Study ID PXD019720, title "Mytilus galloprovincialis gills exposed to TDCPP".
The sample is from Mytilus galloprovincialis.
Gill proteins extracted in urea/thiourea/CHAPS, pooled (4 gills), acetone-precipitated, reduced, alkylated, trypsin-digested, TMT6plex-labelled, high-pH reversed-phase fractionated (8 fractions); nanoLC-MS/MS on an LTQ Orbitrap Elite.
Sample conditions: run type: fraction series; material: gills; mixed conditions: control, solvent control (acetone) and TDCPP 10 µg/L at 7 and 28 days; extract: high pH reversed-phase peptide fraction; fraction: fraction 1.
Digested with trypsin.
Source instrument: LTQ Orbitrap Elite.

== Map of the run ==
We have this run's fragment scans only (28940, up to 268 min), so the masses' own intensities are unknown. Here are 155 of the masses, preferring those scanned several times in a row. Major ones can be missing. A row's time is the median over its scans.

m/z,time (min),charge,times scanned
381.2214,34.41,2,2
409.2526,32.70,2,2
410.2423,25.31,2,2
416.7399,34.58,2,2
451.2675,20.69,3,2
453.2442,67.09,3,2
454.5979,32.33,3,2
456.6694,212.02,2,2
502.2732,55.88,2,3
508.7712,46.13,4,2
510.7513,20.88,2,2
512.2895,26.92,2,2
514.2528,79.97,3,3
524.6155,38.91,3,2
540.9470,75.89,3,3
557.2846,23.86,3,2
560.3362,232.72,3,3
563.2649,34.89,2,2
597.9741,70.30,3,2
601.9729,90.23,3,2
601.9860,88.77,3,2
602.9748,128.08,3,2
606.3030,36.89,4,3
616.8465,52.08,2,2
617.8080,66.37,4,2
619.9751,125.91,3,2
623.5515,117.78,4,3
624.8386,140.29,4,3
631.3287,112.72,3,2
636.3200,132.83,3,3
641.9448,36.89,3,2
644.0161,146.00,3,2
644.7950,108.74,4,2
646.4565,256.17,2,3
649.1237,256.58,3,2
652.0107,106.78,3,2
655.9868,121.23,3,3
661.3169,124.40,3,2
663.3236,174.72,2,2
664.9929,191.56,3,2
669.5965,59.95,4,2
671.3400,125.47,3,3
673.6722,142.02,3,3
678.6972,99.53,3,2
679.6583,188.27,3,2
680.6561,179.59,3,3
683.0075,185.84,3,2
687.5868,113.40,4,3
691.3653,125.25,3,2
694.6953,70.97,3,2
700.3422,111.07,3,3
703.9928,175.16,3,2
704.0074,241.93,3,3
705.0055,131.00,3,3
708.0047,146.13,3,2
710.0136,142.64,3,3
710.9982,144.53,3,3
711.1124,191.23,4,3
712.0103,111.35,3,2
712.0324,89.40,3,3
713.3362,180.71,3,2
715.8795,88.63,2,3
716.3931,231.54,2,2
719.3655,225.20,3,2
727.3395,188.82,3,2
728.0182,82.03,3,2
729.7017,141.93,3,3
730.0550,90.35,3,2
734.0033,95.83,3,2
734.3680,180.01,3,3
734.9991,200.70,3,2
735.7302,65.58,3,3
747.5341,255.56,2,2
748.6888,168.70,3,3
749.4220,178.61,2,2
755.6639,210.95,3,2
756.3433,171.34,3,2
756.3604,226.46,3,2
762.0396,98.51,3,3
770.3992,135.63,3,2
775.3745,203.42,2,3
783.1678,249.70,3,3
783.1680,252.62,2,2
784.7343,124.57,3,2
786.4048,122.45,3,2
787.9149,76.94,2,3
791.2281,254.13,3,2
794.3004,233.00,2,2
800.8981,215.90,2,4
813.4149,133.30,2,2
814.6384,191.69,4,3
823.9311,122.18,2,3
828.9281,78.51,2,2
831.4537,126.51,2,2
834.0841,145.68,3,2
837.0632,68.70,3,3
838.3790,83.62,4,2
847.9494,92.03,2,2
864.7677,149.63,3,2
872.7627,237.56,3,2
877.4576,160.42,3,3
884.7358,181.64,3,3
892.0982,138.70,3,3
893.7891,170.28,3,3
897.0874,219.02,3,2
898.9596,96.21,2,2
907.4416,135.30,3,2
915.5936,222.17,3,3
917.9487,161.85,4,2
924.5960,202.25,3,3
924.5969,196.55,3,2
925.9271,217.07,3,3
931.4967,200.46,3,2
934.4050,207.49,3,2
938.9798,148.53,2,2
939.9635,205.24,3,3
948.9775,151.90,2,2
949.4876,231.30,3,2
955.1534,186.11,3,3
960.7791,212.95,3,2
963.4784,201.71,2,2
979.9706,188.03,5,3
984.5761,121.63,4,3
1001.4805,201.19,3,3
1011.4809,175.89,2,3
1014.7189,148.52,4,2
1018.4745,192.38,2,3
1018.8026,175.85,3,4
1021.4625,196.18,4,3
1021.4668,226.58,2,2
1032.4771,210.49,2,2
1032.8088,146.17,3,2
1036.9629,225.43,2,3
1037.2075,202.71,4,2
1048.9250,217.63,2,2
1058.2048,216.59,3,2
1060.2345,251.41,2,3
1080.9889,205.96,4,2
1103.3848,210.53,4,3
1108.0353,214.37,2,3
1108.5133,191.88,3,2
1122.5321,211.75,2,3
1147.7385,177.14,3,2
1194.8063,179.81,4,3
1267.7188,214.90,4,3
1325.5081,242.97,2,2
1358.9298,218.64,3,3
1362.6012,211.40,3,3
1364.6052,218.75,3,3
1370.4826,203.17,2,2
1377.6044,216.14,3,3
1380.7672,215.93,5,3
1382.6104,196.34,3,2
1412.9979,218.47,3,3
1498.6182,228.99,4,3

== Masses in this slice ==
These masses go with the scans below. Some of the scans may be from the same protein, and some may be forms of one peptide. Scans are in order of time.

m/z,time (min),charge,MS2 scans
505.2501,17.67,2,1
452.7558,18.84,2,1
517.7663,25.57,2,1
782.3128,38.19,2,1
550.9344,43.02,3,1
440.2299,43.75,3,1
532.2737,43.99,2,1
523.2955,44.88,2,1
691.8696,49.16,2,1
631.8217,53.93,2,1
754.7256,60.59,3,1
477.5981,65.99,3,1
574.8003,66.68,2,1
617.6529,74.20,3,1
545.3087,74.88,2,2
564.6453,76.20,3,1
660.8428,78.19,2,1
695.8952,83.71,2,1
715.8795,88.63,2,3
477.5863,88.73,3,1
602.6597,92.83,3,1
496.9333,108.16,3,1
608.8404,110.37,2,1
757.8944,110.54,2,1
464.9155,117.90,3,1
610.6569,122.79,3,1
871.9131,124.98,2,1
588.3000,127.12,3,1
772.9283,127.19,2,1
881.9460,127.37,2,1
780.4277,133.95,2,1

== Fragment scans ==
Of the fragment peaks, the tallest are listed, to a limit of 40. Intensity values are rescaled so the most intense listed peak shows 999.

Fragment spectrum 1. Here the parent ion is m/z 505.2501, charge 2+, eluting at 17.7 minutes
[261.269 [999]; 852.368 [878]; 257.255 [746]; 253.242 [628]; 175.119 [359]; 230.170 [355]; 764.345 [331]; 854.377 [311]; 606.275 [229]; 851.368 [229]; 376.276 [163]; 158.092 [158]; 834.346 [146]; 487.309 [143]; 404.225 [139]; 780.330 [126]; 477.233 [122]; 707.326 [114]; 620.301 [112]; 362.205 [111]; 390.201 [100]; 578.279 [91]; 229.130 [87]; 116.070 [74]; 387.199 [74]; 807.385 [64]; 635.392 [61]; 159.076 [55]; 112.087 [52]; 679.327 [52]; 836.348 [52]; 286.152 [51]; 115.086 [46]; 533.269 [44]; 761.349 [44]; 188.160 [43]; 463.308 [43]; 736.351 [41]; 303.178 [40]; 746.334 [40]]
Sequence: [TMT6plex]-C[Carbamidomethyl]SETGAR [firm]
Source protein: Uncharacterized protein (MGAL_10B054671, A0A8B6E647)
Peak identities: 112.087 imm R-NH3, 158.092 y1-NH3, 175.119 y1, 229.130 y2-NH3, 230.170 tag ion, 286.152 y3-NH3, 303.178 y3, 362.205 a1, 387.199 y4-NH3, 390.201 b1, 404.225 y4, 477.233 b2, 533.269 y5, 578.279 a3, 606.275 b3, 620.301 y6, 679.327 a4, 707.326 b4, 736.351 a5, 746.334 b5-H2O, 764.345 b5

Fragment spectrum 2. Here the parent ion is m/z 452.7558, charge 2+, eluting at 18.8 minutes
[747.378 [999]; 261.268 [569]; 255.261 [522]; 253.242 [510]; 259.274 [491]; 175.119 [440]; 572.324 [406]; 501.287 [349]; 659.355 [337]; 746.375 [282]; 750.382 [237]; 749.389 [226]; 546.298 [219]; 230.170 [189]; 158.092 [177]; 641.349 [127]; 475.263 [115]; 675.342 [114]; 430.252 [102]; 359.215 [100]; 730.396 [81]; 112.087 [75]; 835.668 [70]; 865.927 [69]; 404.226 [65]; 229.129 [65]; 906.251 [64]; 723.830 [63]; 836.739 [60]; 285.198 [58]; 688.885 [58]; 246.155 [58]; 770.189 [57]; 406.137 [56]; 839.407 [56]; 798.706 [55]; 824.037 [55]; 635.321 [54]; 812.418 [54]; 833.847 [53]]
Sequence: [TMT6plex]-EAAASAR [firm]
Source protein: Paramyosin (O96064)
Peak identities: 112.087 imm R-NH3, 158.092 y1-NH3, 175.119 y1, 229.129 y2-NH3, 230.170 tag ion, 246.155 y2, 359.215 b1, 404.226 y4, 430.252 b2, 475.263 y5, 501.287 b3, 546.298 y6, 572.324 b4, 641.349 b5-H2O, 659.355 b5, 730.396 b6

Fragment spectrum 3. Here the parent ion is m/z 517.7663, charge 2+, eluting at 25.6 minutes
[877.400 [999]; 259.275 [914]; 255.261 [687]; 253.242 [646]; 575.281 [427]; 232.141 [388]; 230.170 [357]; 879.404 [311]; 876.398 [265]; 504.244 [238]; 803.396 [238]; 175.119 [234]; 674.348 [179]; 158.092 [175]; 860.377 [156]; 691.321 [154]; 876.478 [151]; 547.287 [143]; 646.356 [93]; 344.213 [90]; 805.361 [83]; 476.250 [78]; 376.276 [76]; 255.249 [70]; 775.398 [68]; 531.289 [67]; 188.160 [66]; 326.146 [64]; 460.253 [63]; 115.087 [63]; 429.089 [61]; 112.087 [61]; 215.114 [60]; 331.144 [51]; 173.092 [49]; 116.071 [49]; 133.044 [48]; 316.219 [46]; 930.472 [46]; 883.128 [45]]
Sequence: [TMT6plex]-NC[Carbamidomethyl]AVEGR [firm]
Source protein: Uncharacterized protein (MGAL_10B054671, A0A8B6E647)
Peak identities: 112.087 imm R-NH3, 133.044 imm C(cam), 158.092 y1-NH3, 175.119 y1, 215.114 y2-NH3, 230.170 tag ion, 232.141 y2, 316.219 a1, 331.144 internal-C[Carbamidomethyl]AV, 344.213 b1, 460.253 y4, 476.250 a2, 504.244 b2, 531.289 y5, 547.287 a3, 575.281 b3, 646.356 a4, 674.348 b4, 691.321 y6, 775.398 a5, 803.396 b5

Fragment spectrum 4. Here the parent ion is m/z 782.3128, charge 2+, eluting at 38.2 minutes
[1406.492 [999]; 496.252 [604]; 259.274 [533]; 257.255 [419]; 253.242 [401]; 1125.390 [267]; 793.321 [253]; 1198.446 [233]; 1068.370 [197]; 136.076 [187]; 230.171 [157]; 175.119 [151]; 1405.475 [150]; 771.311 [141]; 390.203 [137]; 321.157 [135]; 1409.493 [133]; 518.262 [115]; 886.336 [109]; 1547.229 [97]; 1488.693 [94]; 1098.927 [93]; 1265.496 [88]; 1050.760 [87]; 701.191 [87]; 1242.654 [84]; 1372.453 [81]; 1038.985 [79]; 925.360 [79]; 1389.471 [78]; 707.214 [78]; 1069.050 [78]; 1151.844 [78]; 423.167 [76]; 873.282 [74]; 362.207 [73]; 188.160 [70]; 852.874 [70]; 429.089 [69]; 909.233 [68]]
Sequence: [TMT6plex]-C[Carbamidomethyl]QC[Carbamidomethyl]DC[Carbamidomethyl]DGTYR [firm]
Source protein: Uncharacterized protein (MGAL_10B054671, A0A8B6E647)
Peak identities: 136.076 imm Y, 175.119 y1, 230.171 tag ion, 321.157 y2-NH3, 362.207 a1, 390.203 b1, 496.252 y4, 518.262 b2, 771.311 y6, 793.321 b4, 886.336 y7, 1068.370 b6, 1125.390 b7

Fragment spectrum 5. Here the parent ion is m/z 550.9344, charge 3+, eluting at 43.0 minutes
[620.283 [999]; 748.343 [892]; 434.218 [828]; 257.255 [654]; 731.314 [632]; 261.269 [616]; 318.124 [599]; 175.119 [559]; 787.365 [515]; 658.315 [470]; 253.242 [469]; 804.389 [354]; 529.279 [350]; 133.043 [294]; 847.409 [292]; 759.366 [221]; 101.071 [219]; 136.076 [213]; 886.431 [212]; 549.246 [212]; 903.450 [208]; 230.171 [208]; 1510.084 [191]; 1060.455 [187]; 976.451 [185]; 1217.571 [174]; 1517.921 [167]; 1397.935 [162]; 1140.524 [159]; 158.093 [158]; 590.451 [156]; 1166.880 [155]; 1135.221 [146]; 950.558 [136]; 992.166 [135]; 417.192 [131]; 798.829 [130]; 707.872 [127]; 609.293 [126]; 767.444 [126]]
Sequence: [TMT6plex]-RC[Carbamidomethyl]EEVQADVC[Carbamidomethyl]R [firm]
Source protein: U2-associated protein SR140 (MGAL_10B030996, A0A8B6BK12)
Peak identities: 101.071 imm Q, 133.043 imm C(cam), 158.093 y1-NH3, 175.119 y1, 230.171 tag ion, 318.124 y2-NH3, 417.192 y3-NH3, 434.218 y3, 529.279 b2-NH3, 549.246 y4, 609.293 b8^2+, 620.283 y5, 658.315 b3-NH3, 731.314 y6-NH3, 748.343 y6, 787.365 b4-NH3, 804.389 b4, 847.409 y7, 886.431 b5-NH3, 903.450 b5, 976.451 y8, 1217.571 b8

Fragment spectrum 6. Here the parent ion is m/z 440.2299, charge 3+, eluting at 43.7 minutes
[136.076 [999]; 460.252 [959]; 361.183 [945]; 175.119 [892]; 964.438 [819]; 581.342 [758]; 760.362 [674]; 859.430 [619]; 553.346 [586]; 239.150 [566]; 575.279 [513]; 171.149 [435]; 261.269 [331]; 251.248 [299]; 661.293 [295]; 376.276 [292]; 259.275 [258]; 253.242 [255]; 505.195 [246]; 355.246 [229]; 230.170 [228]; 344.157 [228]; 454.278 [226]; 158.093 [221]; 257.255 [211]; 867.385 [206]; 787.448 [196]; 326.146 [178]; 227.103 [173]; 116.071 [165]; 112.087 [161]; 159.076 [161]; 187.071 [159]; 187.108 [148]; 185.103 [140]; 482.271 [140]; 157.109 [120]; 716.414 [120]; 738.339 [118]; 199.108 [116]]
Sequence: VVRPEYDVGER [firm]
Source protein: Hemicentin (MGAL_10B052986, A0A8B6GHQ6)
Peak identities: 112.087 imm R-NH3, 136.076 imm Y, 157.109 y1-H2O, 158.093 y1-NH3, 159.076 internal-GE-CO, 171.149 a2, 175.119 y1, 187.071 internal-GE, 199.108 internal-PE-CO, 227.103 internal-PE, 344.157 y3-NH3, 355.246 b3, 361.183 y3, 460.252 y4, 482.271 internal-VRPE, 505.195 internal-PEYD, 553.346 a5, 575.279 y5, 581.342 b5, 738.339 y6, 859.430 b7, 867.385 y7, 964.438 y8

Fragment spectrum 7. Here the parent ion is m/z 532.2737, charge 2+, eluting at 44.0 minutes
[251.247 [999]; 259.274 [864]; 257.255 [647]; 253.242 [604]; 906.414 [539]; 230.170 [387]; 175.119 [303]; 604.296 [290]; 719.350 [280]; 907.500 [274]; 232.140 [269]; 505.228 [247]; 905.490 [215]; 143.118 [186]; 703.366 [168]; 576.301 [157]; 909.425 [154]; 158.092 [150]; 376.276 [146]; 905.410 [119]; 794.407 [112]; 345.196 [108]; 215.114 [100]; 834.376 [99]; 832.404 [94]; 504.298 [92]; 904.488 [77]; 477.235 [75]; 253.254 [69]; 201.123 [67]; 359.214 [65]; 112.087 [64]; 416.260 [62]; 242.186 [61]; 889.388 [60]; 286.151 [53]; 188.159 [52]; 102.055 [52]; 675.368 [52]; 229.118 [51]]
Sequence: [TMT6plex]-DC[Carbamidomethyl]VVEGR [firm]
Source protein: Uncharacterized protein (MGAL_10B054671, A0A8B6E647)
Peak identities: 102.055 imm E, 112.087 imm R-NH3, 158.092 y1-NH3, 175.119 y1, 215.114 y2-NH3, 230.170 tag ion, 232.140 y2, 345.196 b1, 477.235 a2, 505.228 b2, 576.301 a3, 604.296 b3, 675.368 a4, 703.366 b4, 719.350 y6, 832.404 b5

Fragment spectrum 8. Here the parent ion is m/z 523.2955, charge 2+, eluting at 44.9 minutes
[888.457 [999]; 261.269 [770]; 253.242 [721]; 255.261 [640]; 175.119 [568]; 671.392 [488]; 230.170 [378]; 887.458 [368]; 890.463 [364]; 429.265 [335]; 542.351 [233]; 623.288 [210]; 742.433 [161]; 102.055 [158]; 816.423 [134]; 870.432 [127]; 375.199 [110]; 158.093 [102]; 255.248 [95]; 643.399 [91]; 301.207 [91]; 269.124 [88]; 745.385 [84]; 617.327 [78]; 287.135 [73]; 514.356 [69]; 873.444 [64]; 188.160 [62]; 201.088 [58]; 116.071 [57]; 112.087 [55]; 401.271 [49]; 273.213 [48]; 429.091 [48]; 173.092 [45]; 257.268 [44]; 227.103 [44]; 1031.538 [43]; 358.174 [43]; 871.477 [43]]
Sequence: [TMT6plex]-AQLEAER [firm]
Source protein: Paramyosin (O96064)
Peak identities: 102.055 imm E, 112.087 imm R-NH3, 158.093 y1-NH3, 175.119 y1, 230.170 tag ion, 273.213 a1, 287.135 y2-NH3, 301.207 b1, 358.174 y3-NH3, 375.199 y3, 401.271 a2, 429.265 b2, 514.356 a3, 542.351 b3, 617.327 y5, 643.399 a4, 671.392 b4, 742.433 b5, 745.385 y6, 871.477 b6

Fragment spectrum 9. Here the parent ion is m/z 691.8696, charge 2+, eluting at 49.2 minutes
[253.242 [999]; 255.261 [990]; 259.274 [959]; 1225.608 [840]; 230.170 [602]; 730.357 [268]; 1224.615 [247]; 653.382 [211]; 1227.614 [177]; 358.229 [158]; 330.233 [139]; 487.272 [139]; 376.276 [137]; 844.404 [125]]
Sequence: [TMT6plex]-QEQDNYK[TMT6plex] [good]
Source protein: Paramyosin (O96064)
Peak identities: 230.170 tag ion, 330.233 a1, 358.229 b1, 376.276 y1, 487.272 b2, 653.382 y3, 730.357 b4, 844.404 b5

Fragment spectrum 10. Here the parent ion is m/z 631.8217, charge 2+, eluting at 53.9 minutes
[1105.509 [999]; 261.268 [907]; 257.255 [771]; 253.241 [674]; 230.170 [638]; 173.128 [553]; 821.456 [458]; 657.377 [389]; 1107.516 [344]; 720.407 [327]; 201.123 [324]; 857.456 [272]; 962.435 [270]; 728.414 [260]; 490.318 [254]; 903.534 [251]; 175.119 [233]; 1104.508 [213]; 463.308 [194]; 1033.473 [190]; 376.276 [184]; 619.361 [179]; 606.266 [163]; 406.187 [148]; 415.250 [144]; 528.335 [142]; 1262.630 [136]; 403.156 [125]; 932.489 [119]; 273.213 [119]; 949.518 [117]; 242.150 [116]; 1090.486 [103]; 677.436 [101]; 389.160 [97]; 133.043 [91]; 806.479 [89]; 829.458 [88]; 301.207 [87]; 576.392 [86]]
Sequence: [TMT6plex]-ANLEAEC[Carbamidomethyl]AR [firm]
Source protein: Paramyosin (O96064)
Peak identities: 133.043 imm C(cam), 175.119 y1, 230.170 tag ion, 273.213 a1, 301.207 b1, 389.160 y3-NH3, 406.187 y3, 415.250 b2, 528.335 b3, 606.266 y5, 657.377 b4, 728.414 b5, 829.458 a6, 857.456 b6, 962.435 y8, 1262.630 parent

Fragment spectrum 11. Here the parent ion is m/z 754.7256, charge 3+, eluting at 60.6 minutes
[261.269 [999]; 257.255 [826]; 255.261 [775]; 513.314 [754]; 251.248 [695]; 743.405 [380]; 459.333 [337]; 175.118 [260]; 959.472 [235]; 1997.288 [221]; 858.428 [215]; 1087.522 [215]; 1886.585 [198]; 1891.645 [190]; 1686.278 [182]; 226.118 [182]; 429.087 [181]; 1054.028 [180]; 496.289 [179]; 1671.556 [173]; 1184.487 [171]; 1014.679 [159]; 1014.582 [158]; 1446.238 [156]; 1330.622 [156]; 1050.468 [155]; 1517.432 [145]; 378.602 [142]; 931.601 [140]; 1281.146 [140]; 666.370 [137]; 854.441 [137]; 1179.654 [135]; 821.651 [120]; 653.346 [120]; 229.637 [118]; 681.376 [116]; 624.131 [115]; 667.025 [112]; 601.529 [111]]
Sequence: [TMT6plex]-EK[TMT6plex]SENEQTDTEPQLR [firm]
Source protein: Uncharacterized protein (MGAL_10B078629, A0A8B6C8J7)
Peak identities: 175.118 y1, 496.289 y4-NH3, 513.314 y4, 743.405 y6, 858.428 y7, 959.472 y8, 1087.522 y9, 1330.622 y11

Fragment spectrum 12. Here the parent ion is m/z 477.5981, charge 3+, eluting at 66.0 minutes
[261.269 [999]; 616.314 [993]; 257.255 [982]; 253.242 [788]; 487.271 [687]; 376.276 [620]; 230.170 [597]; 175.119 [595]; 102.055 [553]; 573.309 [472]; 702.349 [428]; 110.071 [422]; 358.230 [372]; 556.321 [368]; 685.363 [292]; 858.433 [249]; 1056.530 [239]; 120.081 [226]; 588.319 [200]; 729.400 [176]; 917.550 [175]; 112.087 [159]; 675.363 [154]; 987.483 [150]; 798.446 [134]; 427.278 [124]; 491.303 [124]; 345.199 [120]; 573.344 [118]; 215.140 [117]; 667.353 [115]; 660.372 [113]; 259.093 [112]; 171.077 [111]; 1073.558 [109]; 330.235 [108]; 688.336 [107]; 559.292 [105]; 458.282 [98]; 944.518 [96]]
Sequence: [TMT6plex]-QEELEEIRR [firm]
Source protein: Paramyosin (O96064)
Peak identities: 102.055 imm E, 112.087 imm R-NH3, 175.119 y1, 230.170 tag ion, 330.235 a1, 358.230 b1, 427.278 y3-NH3, 487.271 b2, 556.321 y4-NH3, 573.344 y4, 588.319 a3, 616.314 b3, 685.363 y5-NH3, 729.400 b4, 798.446 y6-NH3, 858.433 b5, 944.518 y7, 987.483 b6, 1056.530 y8-NH3, 1073.558 y8

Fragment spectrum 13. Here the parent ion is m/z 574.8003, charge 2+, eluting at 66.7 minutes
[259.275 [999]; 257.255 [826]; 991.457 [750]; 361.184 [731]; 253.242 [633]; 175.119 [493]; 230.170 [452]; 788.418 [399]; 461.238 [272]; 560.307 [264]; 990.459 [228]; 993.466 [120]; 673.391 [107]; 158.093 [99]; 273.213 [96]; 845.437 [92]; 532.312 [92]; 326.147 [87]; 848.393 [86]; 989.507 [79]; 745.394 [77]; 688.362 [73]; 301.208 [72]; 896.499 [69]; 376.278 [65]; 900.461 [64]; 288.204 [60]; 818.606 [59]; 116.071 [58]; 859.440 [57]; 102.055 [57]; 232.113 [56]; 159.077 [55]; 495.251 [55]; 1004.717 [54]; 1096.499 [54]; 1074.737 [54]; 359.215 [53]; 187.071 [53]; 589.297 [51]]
Sequence: [TMT6plex]-AC[Carbamidomethyl]VLDGER [firm]
Source protein: Uncharacterized protein (MGAL_10B054671, A0A8B6E647)
Peak identities: 102.055 imm E, 158.093 y1-NH3, 175.119 y1, 230.170 tag ion, 273.213 a1, 301.208 b1, 361.184 y3, 461.238 b2, 532.312 a3, 560.307 b3, 589.297 y5, 673.391 b4, 688.362 y6, 788.418 b5, 845.437 b6, 848.393 y7

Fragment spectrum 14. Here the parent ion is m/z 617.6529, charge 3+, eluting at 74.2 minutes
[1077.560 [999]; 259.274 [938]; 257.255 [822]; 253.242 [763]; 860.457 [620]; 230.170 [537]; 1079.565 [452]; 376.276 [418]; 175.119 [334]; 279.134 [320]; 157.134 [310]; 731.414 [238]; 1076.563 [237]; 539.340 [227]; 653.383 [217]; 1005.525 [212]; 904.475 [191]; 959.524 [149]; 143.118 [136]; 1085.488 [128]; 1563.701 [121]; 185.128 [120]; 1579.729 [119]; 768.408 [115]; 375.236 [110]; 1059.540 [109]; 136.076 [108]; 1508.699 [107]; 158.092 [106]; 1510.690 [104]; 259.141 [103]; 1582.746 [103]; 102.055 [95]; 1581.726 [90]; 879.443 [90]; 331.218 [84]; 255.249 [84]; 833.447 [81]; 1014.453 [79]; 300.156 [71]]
Sequence: LADELRQEQDNYK[TMT6plex] [firm]
Source protein: Paramyosin (O96064)
Peak identities: 102.055 imm E, 136.076 imm Y, 157.134 a2, 185.128 b2, 230.170 tag ion, 300.156 b3, 376.276 y1, 539.340 y2, 653.383 y3, 768.408 y4, 879.443 y5-NH3

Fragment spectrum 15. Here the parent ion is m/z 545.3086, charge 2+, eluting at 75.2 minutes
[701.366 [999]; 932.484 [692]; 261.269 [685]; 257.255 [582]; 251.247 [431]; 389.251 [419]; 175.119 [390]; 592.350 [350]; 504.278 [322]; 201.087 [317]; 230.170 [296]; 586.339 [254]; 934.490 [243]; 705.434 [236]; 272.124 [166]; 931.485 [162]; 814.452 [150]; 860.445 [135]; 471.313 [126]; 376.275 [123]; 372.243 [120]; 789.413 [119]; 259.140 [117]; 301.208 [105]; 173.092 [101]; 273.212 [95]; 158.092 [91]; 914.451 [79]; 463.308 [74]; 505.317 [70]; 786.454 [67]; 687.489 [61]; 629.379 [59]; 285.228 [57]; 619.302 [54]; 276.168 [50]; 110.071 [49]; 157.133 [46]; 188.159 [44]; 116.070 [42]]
Sequence: [TMT6plex]-AAVDDLTR [firm]
Source protein: Paramyosin (O96064)
Peak identities: 158.092 y1-NH3, 175.119 y1, 230.170 tag ion, 259.140 y2-NH3, 273.212 a1, 276.168 y2, 301.208 b1, 372.243 b2, 389.251 y3, 471.313 b3, 504.278 y4, 586.339 b4, 619.302 y5, 701.366 b5, 786.454 a6, 789.413 y7, 814.452 b6

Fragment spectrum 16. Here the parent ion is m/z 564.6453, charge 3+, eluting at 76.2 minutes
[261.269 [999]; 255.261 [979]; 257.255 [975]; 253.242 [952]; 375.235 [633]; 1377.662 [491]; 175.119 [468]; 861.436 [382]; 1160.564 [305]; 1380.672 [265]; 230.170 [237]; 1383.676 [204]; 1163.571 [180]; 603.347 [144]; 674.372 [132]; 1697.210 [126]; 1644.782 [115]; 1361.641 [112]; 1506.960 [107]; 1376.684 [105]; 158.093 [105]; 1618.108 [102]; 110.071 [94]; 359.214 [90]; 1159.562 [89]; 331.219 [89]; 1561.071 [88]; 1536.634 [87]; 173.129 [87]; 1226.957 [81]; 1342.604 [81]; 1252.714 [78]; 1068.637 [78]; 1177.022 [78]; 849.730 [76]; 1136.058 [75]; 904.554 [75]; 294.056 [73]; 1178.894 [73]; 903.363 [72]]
Sequence: [TMT6plex]-EK[TMT6plex]DEEIDSIR [firm]
Source protein: Paramyosin (O96064)
Peak identities: 158.093 y1-NH3, 175.119 y1, 230.170 tag ion, 331.219 a1, 359.214 b1, 375.235 y3, 603.347 y5, 861.436 y7

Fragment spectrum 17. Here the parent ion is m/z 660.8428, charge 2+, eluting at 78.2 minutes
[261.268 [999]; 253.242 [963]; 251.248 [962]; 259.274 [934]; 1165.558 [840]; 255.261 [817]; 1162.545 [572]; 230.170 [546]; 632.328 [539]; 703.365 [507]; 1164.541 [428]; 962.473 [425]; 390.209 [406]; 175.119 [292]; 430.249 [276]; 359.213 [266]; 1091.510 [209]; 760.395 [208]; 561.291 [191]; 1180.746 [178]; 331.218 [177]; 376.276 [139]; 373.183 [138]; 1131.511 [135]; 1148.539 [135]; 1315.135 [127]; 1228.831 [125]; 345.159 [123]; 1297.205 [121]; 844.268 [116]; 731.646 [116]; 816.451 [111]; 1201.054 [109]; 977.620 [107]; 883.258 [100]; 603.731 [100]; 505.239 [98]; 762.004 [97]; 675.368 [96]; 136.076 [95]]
Sequence: [TMT6plex]-EAMAAIDNTR [firm]
Source protein: DJ-1/PfpI domain-containing protein (MGAL_10B009790, A0A8B6DHR2)
Peak identities: 175.119 y1, 230.170 tag ion, 331.218 a1, 345.159 internal-AMAA, 359.213 b1, 373.183 y3-NH3, 390.209 y3, 430.249 b2, 505.239 y4, 561.291 b3, 632.328 b4, 675.368 a5, 703.365 b5, 760.395 y7, 816.451 b6, 962.473 y9

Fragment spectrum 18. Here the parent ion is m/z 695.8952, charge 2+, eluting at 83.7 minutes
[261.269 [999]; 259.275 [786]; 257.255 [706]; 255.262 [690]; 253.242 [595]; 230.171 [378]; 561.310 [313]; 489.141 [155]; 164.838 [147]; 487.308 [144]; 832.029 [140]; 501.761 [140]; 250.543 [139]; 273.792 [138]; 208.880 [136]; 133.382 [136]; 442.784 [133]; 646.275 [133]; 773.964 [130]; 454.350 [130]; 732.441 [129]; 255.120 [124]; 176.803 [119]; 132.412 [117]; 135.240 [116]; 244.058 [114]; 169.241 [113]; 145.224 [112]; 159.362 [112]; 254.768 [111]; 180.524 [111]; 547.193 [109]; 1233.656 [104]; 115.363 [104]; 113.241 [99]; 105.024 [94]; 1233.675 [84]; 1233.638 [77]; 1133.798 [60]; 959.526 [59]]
Sequence: unknown

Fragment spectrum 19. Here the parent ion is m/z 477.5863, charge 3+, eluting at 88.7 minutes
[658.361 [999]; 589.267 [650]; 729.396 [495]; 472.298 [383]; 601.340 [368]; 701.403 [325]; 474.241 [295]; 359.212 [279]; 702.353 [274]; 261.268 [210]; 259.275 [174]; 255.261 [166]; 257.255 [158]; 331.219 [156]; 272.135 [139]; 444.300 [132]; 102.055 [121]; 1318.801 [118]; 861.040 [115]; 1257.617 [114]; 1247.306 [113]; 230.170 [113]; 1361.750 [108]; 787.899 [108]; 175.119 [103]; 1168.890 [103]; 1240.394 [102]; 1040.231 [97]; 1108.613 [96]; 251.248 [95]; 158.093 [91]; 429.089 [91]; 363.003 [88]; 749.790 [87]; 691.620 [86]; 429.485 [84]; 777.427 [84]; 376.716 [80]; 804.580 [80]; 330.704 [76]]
Sequence: [TMT6plex]-ELEGALDNANR [firm]
Source protein: Paramyosin (O96064)
Peak identities: 102.055 imm E, 158.093 y1-NH3, 175.119 y1, 230.170 tag ion, 272.135 y2-NH3, 331.219 a1, 359.212 b1, 444.300 a2, 472.298 b2, 474.241 y4, 589.267 y5, 601.340 b3, 658.361 b4, 701.403 a5, 702.353 y6, 729.396 b5

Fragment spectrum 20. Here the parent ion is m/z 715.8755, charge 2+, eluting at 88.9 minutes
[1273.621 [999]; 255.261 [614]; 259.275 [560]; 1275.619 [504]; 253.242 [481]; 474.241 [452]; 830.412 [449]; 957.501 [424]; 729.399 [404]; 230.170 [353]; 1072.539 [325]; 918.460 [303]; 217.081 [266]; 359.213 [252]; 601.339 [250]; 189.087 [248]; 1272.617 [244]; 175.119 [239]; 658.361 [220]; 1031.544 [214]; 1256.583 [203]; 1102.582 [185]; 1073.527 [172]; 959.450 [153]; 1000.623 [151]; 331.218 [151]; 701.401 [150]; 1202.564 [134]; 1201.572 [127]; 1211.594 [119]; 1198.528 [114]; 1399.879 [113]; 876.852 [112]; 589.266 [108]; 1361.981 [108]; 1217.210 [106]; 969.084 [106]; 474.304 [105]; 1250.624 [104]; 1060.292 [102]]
The same neutral mass as scan 19, at another charge and at about the same time. The peaks in common include that scan's b1, b3, b4, b5, y1, y4 and y5.
Sequence: [TMT6plex]-ELEGALDNANR [firm]
Source protein: Paramyosin (O96064)
Peak identities: 175.119 y1, 230.170 tag ion, 331.218 a1, 359.213 b1, 474.241 y4, 589.266 y5, 601.339 b3, 658.361 b4, 701.401 a5, 729.399 b5, 830.412 y8, 957.501 b7, 959.450 y9, 1072.539 y10

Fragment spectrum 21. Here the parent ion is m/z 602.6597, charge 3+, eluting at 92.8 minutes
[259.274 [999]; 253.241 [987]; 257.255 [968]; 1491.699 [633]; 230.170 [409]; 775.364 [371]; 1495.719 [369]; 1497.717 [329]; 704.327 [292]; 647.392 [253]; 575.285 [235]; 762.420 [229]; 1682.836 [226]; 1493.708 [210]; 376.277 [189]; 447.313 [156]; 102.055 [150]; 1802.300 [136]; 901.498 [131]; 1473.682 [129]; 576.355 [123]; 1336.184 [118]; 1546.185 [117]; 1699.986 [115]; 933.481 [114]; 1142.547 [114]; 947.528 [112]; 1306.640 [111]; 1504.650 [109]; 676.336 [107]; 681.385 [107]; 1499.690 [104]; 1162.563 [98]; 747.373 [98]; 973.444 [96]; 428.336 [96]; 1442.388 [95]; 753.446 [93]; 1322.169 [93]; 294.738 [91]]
Sequence: [TMT6plex]-DTEEALRDAEAK[TMT6plex] [firm]
Source protein: Paramyosin (O96064)
Peak identities: 102.055 imm E, 230.170 tag ion, 376.277 y1, 447.313 y2, 575.285 b3, 576.355 y3, 647.392 y4, 676.336 a4, 704.327 b4, 747.373 a5, 762.420 y5, 775.364 b5, 901.498 y6-NH3, 1142.547 b8-NH3

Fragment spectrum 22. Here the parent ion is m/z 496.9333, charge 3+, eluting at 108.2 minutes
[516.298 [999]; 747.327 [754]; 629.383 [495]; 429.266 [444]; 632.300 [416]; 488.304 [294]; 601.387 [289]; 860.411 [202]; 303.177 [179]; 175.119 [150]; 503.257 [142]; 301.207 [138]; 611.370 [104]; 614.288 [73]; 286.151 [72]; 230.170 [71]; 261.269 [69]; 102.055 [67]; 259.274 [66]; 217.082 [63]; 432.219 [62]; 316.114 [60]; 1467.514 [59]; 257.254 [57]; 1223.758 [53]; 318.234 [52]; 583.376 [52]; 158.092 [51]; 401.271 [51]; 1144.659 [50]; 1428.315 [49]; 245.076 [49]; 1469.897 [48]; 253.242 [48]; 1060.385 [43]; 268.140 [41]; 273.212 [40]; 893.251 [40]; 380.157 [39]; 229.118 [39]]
Sequence: [TMT6plex]-AQSLIDEAEQR [firm]
Source protein: Paramyosin (O96064)
Peak identities: 102.055 imm E, 158.092 y1-NH3, 175.119 y1, 217.082 internal-DE-CO, 229.118 internal-ID, 230.170 tag ion, 245.076 internal-DE, 273.212 a1, 286.151 y2-NH3, 301.207 b1, 303.177 y2, 316.114 internal-DEA, 401.271 a2, 429.266 b2, 432.219 y3, 488.304 a3, 503.257 y4, 516.298 b3, 601.387 a4, 611.370 b4-H2O, 614.288 y5-H2O, 629.383 b4, 632.300 y5, 747.327 y6, 860.411 y7

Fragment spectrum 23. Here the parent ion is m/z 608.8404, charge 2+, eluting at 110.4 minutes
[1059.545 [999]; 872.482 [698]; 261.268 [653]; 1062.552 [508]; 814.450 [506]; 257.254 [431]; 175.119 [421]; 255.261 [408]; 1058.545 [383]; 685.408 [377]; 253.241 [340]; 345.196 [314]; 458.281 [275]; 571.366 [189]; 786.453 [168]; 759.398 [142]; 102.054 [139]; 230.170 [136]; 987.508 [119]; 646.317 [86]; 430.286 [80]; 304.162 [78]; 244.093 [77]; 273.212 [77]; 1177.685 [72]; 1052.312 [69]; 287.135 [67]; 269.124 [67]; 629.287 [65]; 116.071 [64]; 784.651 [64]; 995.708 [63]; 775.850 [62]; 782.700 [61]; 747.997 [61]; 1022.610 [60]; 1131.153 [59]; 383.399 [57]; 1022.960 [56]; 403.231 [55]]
Sequence: [TMT6plex]-DILNEVER [firm]
Source protein: T-complex protein 1 subunit gamma (MGAL_10B045518, A0A8B6E7D7)
Peak identities: 102.054 imm E, 175.119 y1, 230.170 tag ion, 287.135 y2-NH3, 304.162 y2, 345.196 b1, 403.231 y3, 430.286 a2, 458.281 b2, 571.366 b3, 629.287 y5-NH3, 646.317 y5, 685.408 b4, 759.398 y6, 786.453 a5, 814.450 b5, 872.482 y7

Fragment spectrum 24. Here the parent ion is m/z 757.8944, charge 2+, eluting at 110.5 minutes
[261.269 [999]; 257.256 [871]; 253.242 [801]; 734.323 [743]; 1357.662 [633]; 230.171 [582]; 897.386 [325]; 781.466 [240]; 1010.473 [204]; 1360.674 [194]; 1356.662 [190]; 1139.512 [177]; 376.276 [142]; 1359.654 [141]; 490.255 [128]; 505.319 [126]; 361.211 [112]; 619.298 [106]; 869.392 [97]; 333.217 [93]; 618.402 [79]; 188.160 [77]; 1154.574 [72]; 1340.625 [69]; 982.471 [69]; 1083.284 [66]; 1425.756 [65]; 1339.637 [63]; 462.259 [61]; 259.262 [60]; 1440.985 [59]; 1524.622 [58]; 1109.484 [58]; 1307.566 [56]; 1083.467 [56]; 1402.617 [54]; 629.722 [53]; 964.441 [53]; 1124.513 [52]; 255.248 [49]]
Sequence: [TMT6plex]-MEEDYIEK[TMT6plex] [firm]
Source protein: T-complex protein 1 subunit gamma (MGAL_10B045518, A0A8B6E7D7)
Peak identities: 230.171 tag ion, 333.217 a1, 361.211 b1, 376.276 y1, 462.259 a2, 490.255 b2, 505.319 y2, 618.402 y3, 619.298 b3, 734.323 b4, 781.466 y4, 869.392 a5, 897.386 b5, 982.471 a6, 1010.473 b6, 1139.512 b7, 1154.574 y7

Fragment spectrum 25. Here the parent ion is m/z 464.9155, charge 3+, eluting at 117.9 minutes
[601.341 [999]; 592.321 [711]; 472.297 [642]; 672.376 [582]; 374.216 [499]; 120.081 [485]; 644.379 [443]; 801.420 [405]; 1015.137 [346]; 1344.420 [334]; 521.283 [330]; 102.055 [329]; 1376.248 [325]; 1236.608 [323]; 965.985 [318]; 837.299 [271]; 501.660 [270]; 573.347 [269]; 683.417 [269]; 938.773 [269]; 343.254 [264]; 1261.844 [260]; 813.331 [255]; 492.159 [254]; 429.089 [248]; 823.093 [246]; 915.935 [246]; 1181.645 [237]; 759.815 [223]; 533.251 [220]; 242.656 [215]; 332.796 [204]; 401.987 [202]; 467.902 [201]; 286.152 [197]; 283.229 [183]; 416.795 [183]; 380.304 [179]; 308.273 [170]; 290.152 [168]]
Sequence: [TMT6plex]-LEEAEAFAQR [firm]
Source protein: Paramyosin (O96064)
Peak identities: 102.055 imm E, 120.081 imm F, 286.152 y2-NH3, 290.152 internal-AFA, 343.254 b1, 374.216 y3, 472.297 b2, 521.283 y4, 573.347 a3, 592.321 y5, 601.341 b3, 644.379 a4, 672.376 b4, 801.420 b5

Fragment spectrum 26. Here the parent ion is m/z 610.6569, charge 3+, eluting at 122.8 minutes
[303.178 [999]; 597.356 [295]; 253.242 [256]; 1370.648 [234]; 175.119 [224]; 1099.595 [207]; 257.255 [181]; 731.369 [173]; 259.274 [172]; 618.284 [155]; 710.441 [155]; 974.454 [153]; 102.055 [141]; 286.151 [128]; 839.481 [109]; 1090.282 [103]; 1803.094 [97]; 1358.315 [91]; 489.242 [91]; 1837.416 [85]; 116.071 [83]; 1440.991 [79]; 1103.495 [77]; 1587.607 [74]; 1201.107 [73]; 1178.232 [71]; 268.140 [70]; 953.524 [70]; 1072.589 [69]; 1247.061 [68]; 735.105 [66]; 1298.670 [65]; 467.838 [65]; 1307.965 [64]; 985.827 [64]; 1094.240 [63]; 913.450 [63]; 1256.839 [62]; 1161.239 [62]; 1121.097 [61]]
Sequence: [TMT6plex]-IRDLENELEADQR [firm]
Source protein: Paramyosin (O96064)
Peak identities: 102.055 imm E, 175.119 y1, 286.151 y2-NH3, 303.178 y2, 489.242 y4, 597.356 b3-NH3, 618.284 y5, 710.441 b4-NH3, 731.369 y6, 839.481 b5-NH3, 953.524 b6-NH3, 974.454 y8, 1099.595 b7, 1103.495 y9

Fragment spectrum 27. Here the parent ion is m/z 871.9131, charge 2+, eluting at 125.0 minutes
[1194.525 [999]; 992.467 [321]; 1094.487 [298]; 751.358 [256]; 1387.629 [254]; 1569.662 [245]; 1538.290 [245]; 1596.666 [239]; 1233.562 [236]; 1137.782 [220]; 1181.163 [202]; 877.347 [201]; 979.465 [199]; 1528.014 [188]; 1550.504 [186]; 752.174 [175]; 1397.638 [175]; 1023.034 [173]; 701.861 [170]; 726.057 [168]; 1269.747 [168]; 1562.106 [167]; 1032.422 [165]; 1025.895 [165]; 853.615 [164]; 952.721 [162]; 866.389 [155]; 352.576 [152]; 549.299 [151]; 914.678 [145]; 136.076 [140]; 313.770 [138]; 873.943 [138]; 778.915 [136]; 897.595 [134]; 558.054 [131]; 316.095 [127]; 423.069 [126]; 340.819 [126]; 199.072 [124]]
Sequence: [Acetyl]-SSLYRDLDSDVSSTR [good]
Source protein: Paramyosin (O96064)
Peak identities: 136.076 imm Y, 199.072 b2-H2O, 549.299 y5, 751.358 y7, 866.389 y8, 979.465 y9, 992.467 b8, 1094.487 y10, 1194.525 b10, 1233.562 y11-NH3

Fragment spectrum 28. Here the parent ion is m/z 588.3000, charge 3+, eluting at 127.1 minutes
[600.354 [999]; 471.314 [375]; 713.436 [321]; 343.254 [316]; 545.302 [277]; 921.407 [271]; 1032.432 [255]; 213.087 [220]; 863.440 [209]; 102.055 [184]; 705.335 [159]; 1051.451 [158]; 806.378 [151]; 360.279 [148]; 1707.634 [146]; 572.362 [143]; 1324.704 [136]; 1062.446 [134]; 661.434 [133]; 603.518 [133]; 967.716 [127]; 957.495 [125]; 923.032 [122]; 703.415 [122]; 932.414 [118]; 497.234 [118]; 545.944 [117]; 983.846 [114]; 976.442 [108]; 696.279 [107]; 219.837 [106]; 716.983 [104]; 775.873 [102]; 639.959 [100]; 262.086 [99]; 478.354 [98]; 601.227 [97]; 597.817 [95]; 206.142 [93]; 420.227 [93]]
Sequence: [TMT6plex]-IQELEDTC[Carbamidomethyl]EQLR [firm]
Source protein: Paramyosin (O96064)
Peak identities: 102.055 imm E, 262.086 internal-TC[Carbamidomethyl], 343.254 b1, 471.314 b2, 545.302 y4, 572.362 a3, 600.354 b3, 705.335 y5, 713.436 b4, 806.378 y6, 921.407 y7, 957.495 b6, 1032.432 y8-H2O

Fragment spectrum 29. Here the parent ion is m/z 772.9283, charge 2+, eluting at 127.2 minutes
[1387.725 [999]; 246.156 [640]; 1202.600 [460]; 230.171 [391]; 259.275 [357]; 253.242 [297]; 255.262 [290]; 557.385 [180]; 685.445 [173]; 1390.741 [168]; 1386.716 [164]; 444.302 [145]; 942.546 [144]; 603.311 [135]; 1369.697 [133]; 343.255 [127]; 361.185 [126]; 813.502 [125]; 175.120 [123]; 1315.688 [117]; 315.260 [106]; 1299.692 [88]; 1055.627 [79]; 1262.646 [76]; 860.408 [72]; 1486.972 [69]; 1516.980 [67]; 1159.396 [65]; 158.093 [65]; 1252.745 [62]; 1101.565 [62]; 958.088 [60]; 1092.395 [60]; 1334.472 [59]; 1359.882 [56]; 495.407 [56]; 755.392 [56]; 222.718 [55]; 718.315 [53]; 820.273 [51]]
Sequence: [TMT6plex]-ITIQQELEDAR [firm]
Source protein: Paramyosin (O96064)
Peak identities: 158.093 y1-NH3, 175.120 y1, 230.171 tag ion, 246.156 y2, 315.260 a1, 343.255 b1, 361.185 y3, 444.302 b2, 557.385 b3, 603.311 y5, 685.445 b4, 813.502 b5, 860.408 y7, 942.546 b6, 1055.627 b7, 1101.565 y9, 1202.600 y10, 1299.692 b9

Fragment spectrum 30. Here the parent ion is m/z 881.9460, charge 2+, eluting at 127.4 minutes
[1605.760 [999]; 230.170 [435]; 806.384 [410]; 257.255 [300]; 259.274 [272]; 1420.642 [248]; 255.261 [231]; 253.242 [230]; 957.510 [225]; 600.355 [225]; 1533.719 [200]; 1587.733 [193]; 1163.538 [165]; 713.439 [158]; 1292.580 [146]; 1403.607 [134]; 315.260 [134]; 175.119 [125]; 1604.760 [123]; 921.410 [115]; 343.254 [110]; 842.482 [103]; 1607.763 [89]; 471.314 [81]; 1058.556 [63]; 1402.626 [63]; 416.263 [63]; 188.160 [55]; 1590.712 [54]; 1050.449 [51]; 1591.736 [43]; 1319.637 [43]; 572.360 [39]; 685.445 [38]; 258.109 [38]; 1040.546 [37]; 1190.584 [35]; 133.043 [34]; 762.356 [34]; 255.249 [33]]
The same neutral mass as scan 28, in a different charge state and at about the same time. Shared peaks include that scan's b1, b2, b3, b4, b6, y6 and y7.
Sequence: [TMT6plex]-IQELEDTC[Carbamidomethyl]EQLR [firm]
Source protein: Paramyosin (O96064)
Peak identities: 133.043 imm C(cam), 175.119 y1, 230.170 tag ion, 258.109 internal-QE, 315.260 a1, 343.254 b1, 416.263 y3, 471.314 b2, 572.360 a3, 600.355 b3, 685.445 a4, 713.439 b4, 806.384 y6, 842.482 b5, 921.410 y7, 957.510 b6, 1040.546 b7-H2O, 1050.449 y8, 1058.556 b7, 1163.538 y9, 1292.580 y10, 1402.626 y11-H2O, 1403.607 y11-NH3, 1420.642 y11

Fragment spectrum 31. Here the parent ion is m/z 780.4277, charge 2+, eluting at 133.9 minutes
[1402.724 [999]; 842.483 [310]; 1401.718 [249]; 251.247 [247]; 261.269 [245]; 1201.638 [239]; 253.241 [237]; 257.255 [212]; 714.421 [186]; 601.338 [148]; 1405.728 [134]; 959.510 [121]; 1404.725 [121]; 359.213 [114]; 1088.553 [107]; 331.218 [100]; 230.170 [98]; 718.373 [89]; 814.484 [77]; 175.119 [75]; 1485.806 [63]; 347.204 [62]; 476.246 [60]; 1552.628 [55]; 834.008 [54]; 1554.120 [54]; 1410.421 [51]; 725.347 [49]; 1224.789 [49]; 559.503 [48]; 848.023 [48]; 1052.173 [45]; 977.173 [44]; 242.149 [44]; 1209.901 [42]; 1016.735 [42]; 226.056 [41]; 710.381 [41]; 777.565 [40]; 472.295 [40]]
Sequence: [TMT6plex]-ELELQLEEATR [firm]
Source protein: Paramyosin (O96064)
Peak identities: 175.119 y1, 230.170 tag ion, 331.218 a1, 347.204 y3, 359.213 b1, 472.295 b2, 476.246 y4, 601.338 b3, 714.421 b4, 718.373 y6, 814.484 a5, 842.483 b5, 959.510 y8, 1088.553 y9, 1201.638 y10

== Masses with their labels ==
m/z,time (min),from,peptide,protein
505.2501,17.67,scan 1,[TMT6plex]-C[Carbamidomethyl]SETGAR,Uncharacterized protein (A0A8B6E647)
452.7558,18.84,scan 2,[TMT6plex]-EAAASAR,Paramyosin (O96064)
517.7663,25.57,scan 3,[TMT6plex]-NC[Carbamidomethyl]AVEGR,Uncharacterized protein (A0A8B6E647)
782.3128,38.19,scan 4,[TMT6plex]-C[Carbamidomethyl]QC[Carbamidomethyl]DC[Carbamidomethyl]DGTYR,Uncharacterized protein (A0A8B6E647)
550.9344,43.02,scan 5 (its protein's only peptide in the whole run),[TMT6plex]-RC[Carbamidomethyl]EEVQADVC[Carbamidomethyl]R,U2-associated protein SR140 (A0A8B6BK12) (rests on one peptide)
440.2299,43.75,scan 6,VVRPEYDVGER,Hemicentin (A0A8B6GHQ6)
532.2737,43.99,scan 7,[TMT6plex]-DC[Carbamidomethyl]VVEGR,Uncharacterized protein (A0A8B6E647)
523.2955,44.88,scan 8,[TMT6plex]-AQLEAER,Paramyosin (O96064)
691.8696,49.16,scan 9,[TMT6plex]-QEQDNYK[TMT6plex],Paramyosin (O96064)
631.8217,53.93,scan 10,[TMT6plex]-ANLEAEC[Carbamidomethyl]AR,Paramyosin (O96064)
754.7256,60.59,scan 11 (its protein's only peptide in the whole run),[TMT6plex]-EK[TMT6plex]SENEQTDTEPQLR,Uncharacterized protein (A0A8B6C8J7) (rests on one peptide)
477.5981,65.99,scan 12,[TMT6plex]-QEELEEIRR,Paramyosin (O96064)
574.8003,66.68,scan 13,[TMT6plex]-AC[Carbamidomethyl]VLDGER,Uncharacterized protein (A0A8B6E647)
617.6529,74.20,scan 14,LADELRQEQDNYK[TMT6plex],Paramyosin (O96064)
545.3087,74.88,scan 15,[TMT6plex]-AAVDDLTR,Paramyosin (O96064)
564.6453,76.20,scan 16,[TMT6plex]-EK[TMT6plex]DEEIDSIR,Paramyosin (O96064)
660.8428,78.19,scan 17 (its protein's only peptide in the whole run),[TMT6plex]-EAMAAIDNTR,DJ-1/PfpI domain-containing protein (A0A8B6DHR2) (rests on one peptide)
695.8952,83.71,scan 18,unassigned,-
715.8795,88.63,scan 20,[TMT6plex]-ELEGALDNANR,Paramyosin (O96064)
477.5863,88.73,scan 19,[TMT6plex]-ELEGALDNANR,Paramyosin (O96064)
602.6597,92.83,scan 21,[TMT6plex]-DTEEALRDAEAK[TMT6plex],Paramyosin (O96064)
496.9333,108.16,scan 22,[TMT6plex]-AQSLIDEAEQR,Paramyosin (O96064)
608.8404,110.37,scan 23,[TMT6plex]-DILNEVER,T-complex protein 1 subunit gamma (A0A8B6E7D7)
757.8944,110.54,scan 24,[TMT6plex]-MEEDYIEK[TMT6plex],T-complex protein 1 subunit gamma (A0A8B6E7D7)
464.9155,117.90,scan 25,[TMT6plex]-LEEAEAFAQR,Paramyosin (O96064)
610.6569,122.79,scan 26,[TMT6plex]-IRDLENELEADQR,Paramyosin (O96064)
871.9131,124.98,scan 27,[Acetyl]-SSLYRDLDSDVSSTR,Paramyosin (O96064)
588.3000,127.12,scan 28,[TMT6plex]-IQELEDTC[Carbamidomethyl]EQLR,Paramyosin (O96064)
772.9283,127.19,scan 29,[TMT6plex]-ITIQQELEDAR,Paramyosin (O96064)
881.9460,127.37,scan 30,[TMT6plex]-IQELEDTC[Carbamidomethyl]EQLR,Paramyosin (O96064)
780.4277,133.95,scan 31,[TMT6plex]-ELELQLEEATR,Paramyosin (O96064)

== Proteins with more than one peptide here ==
- Scans 1, 3, 4, 7 and 13: 5 peptides of Uncharacterized protein (MGAL_10B054671, A0A8B6E647). These scans cover residues 484-490, 876-882, 953-962, 1037-1044 and 2123-2129 of its 2322 residues.
- Scans 2, 8, 9, 10, 12, 14, 15, 16, 19, 20, 21, 22, 25, 26, 27, 28, 29, 30 and 31: 17 peptides of Paramyosin (O96064). These scans cover residues 2-16, 186-193, 308-316, 322-333, 400-408, 456-462, 471-482, 503-512, 550-560, 578-588, 605-615, 691-703, 723-732, 745-757, 761-767 and 825-835 of its 864 residues.
- Scans 23 and 24: 2 peptides of T-complex protein 1 subunit gamma (MGAL_10B045518, A0A8B6E7D7). These scans cover residues 260-267 and 372-379 of its 540 residues.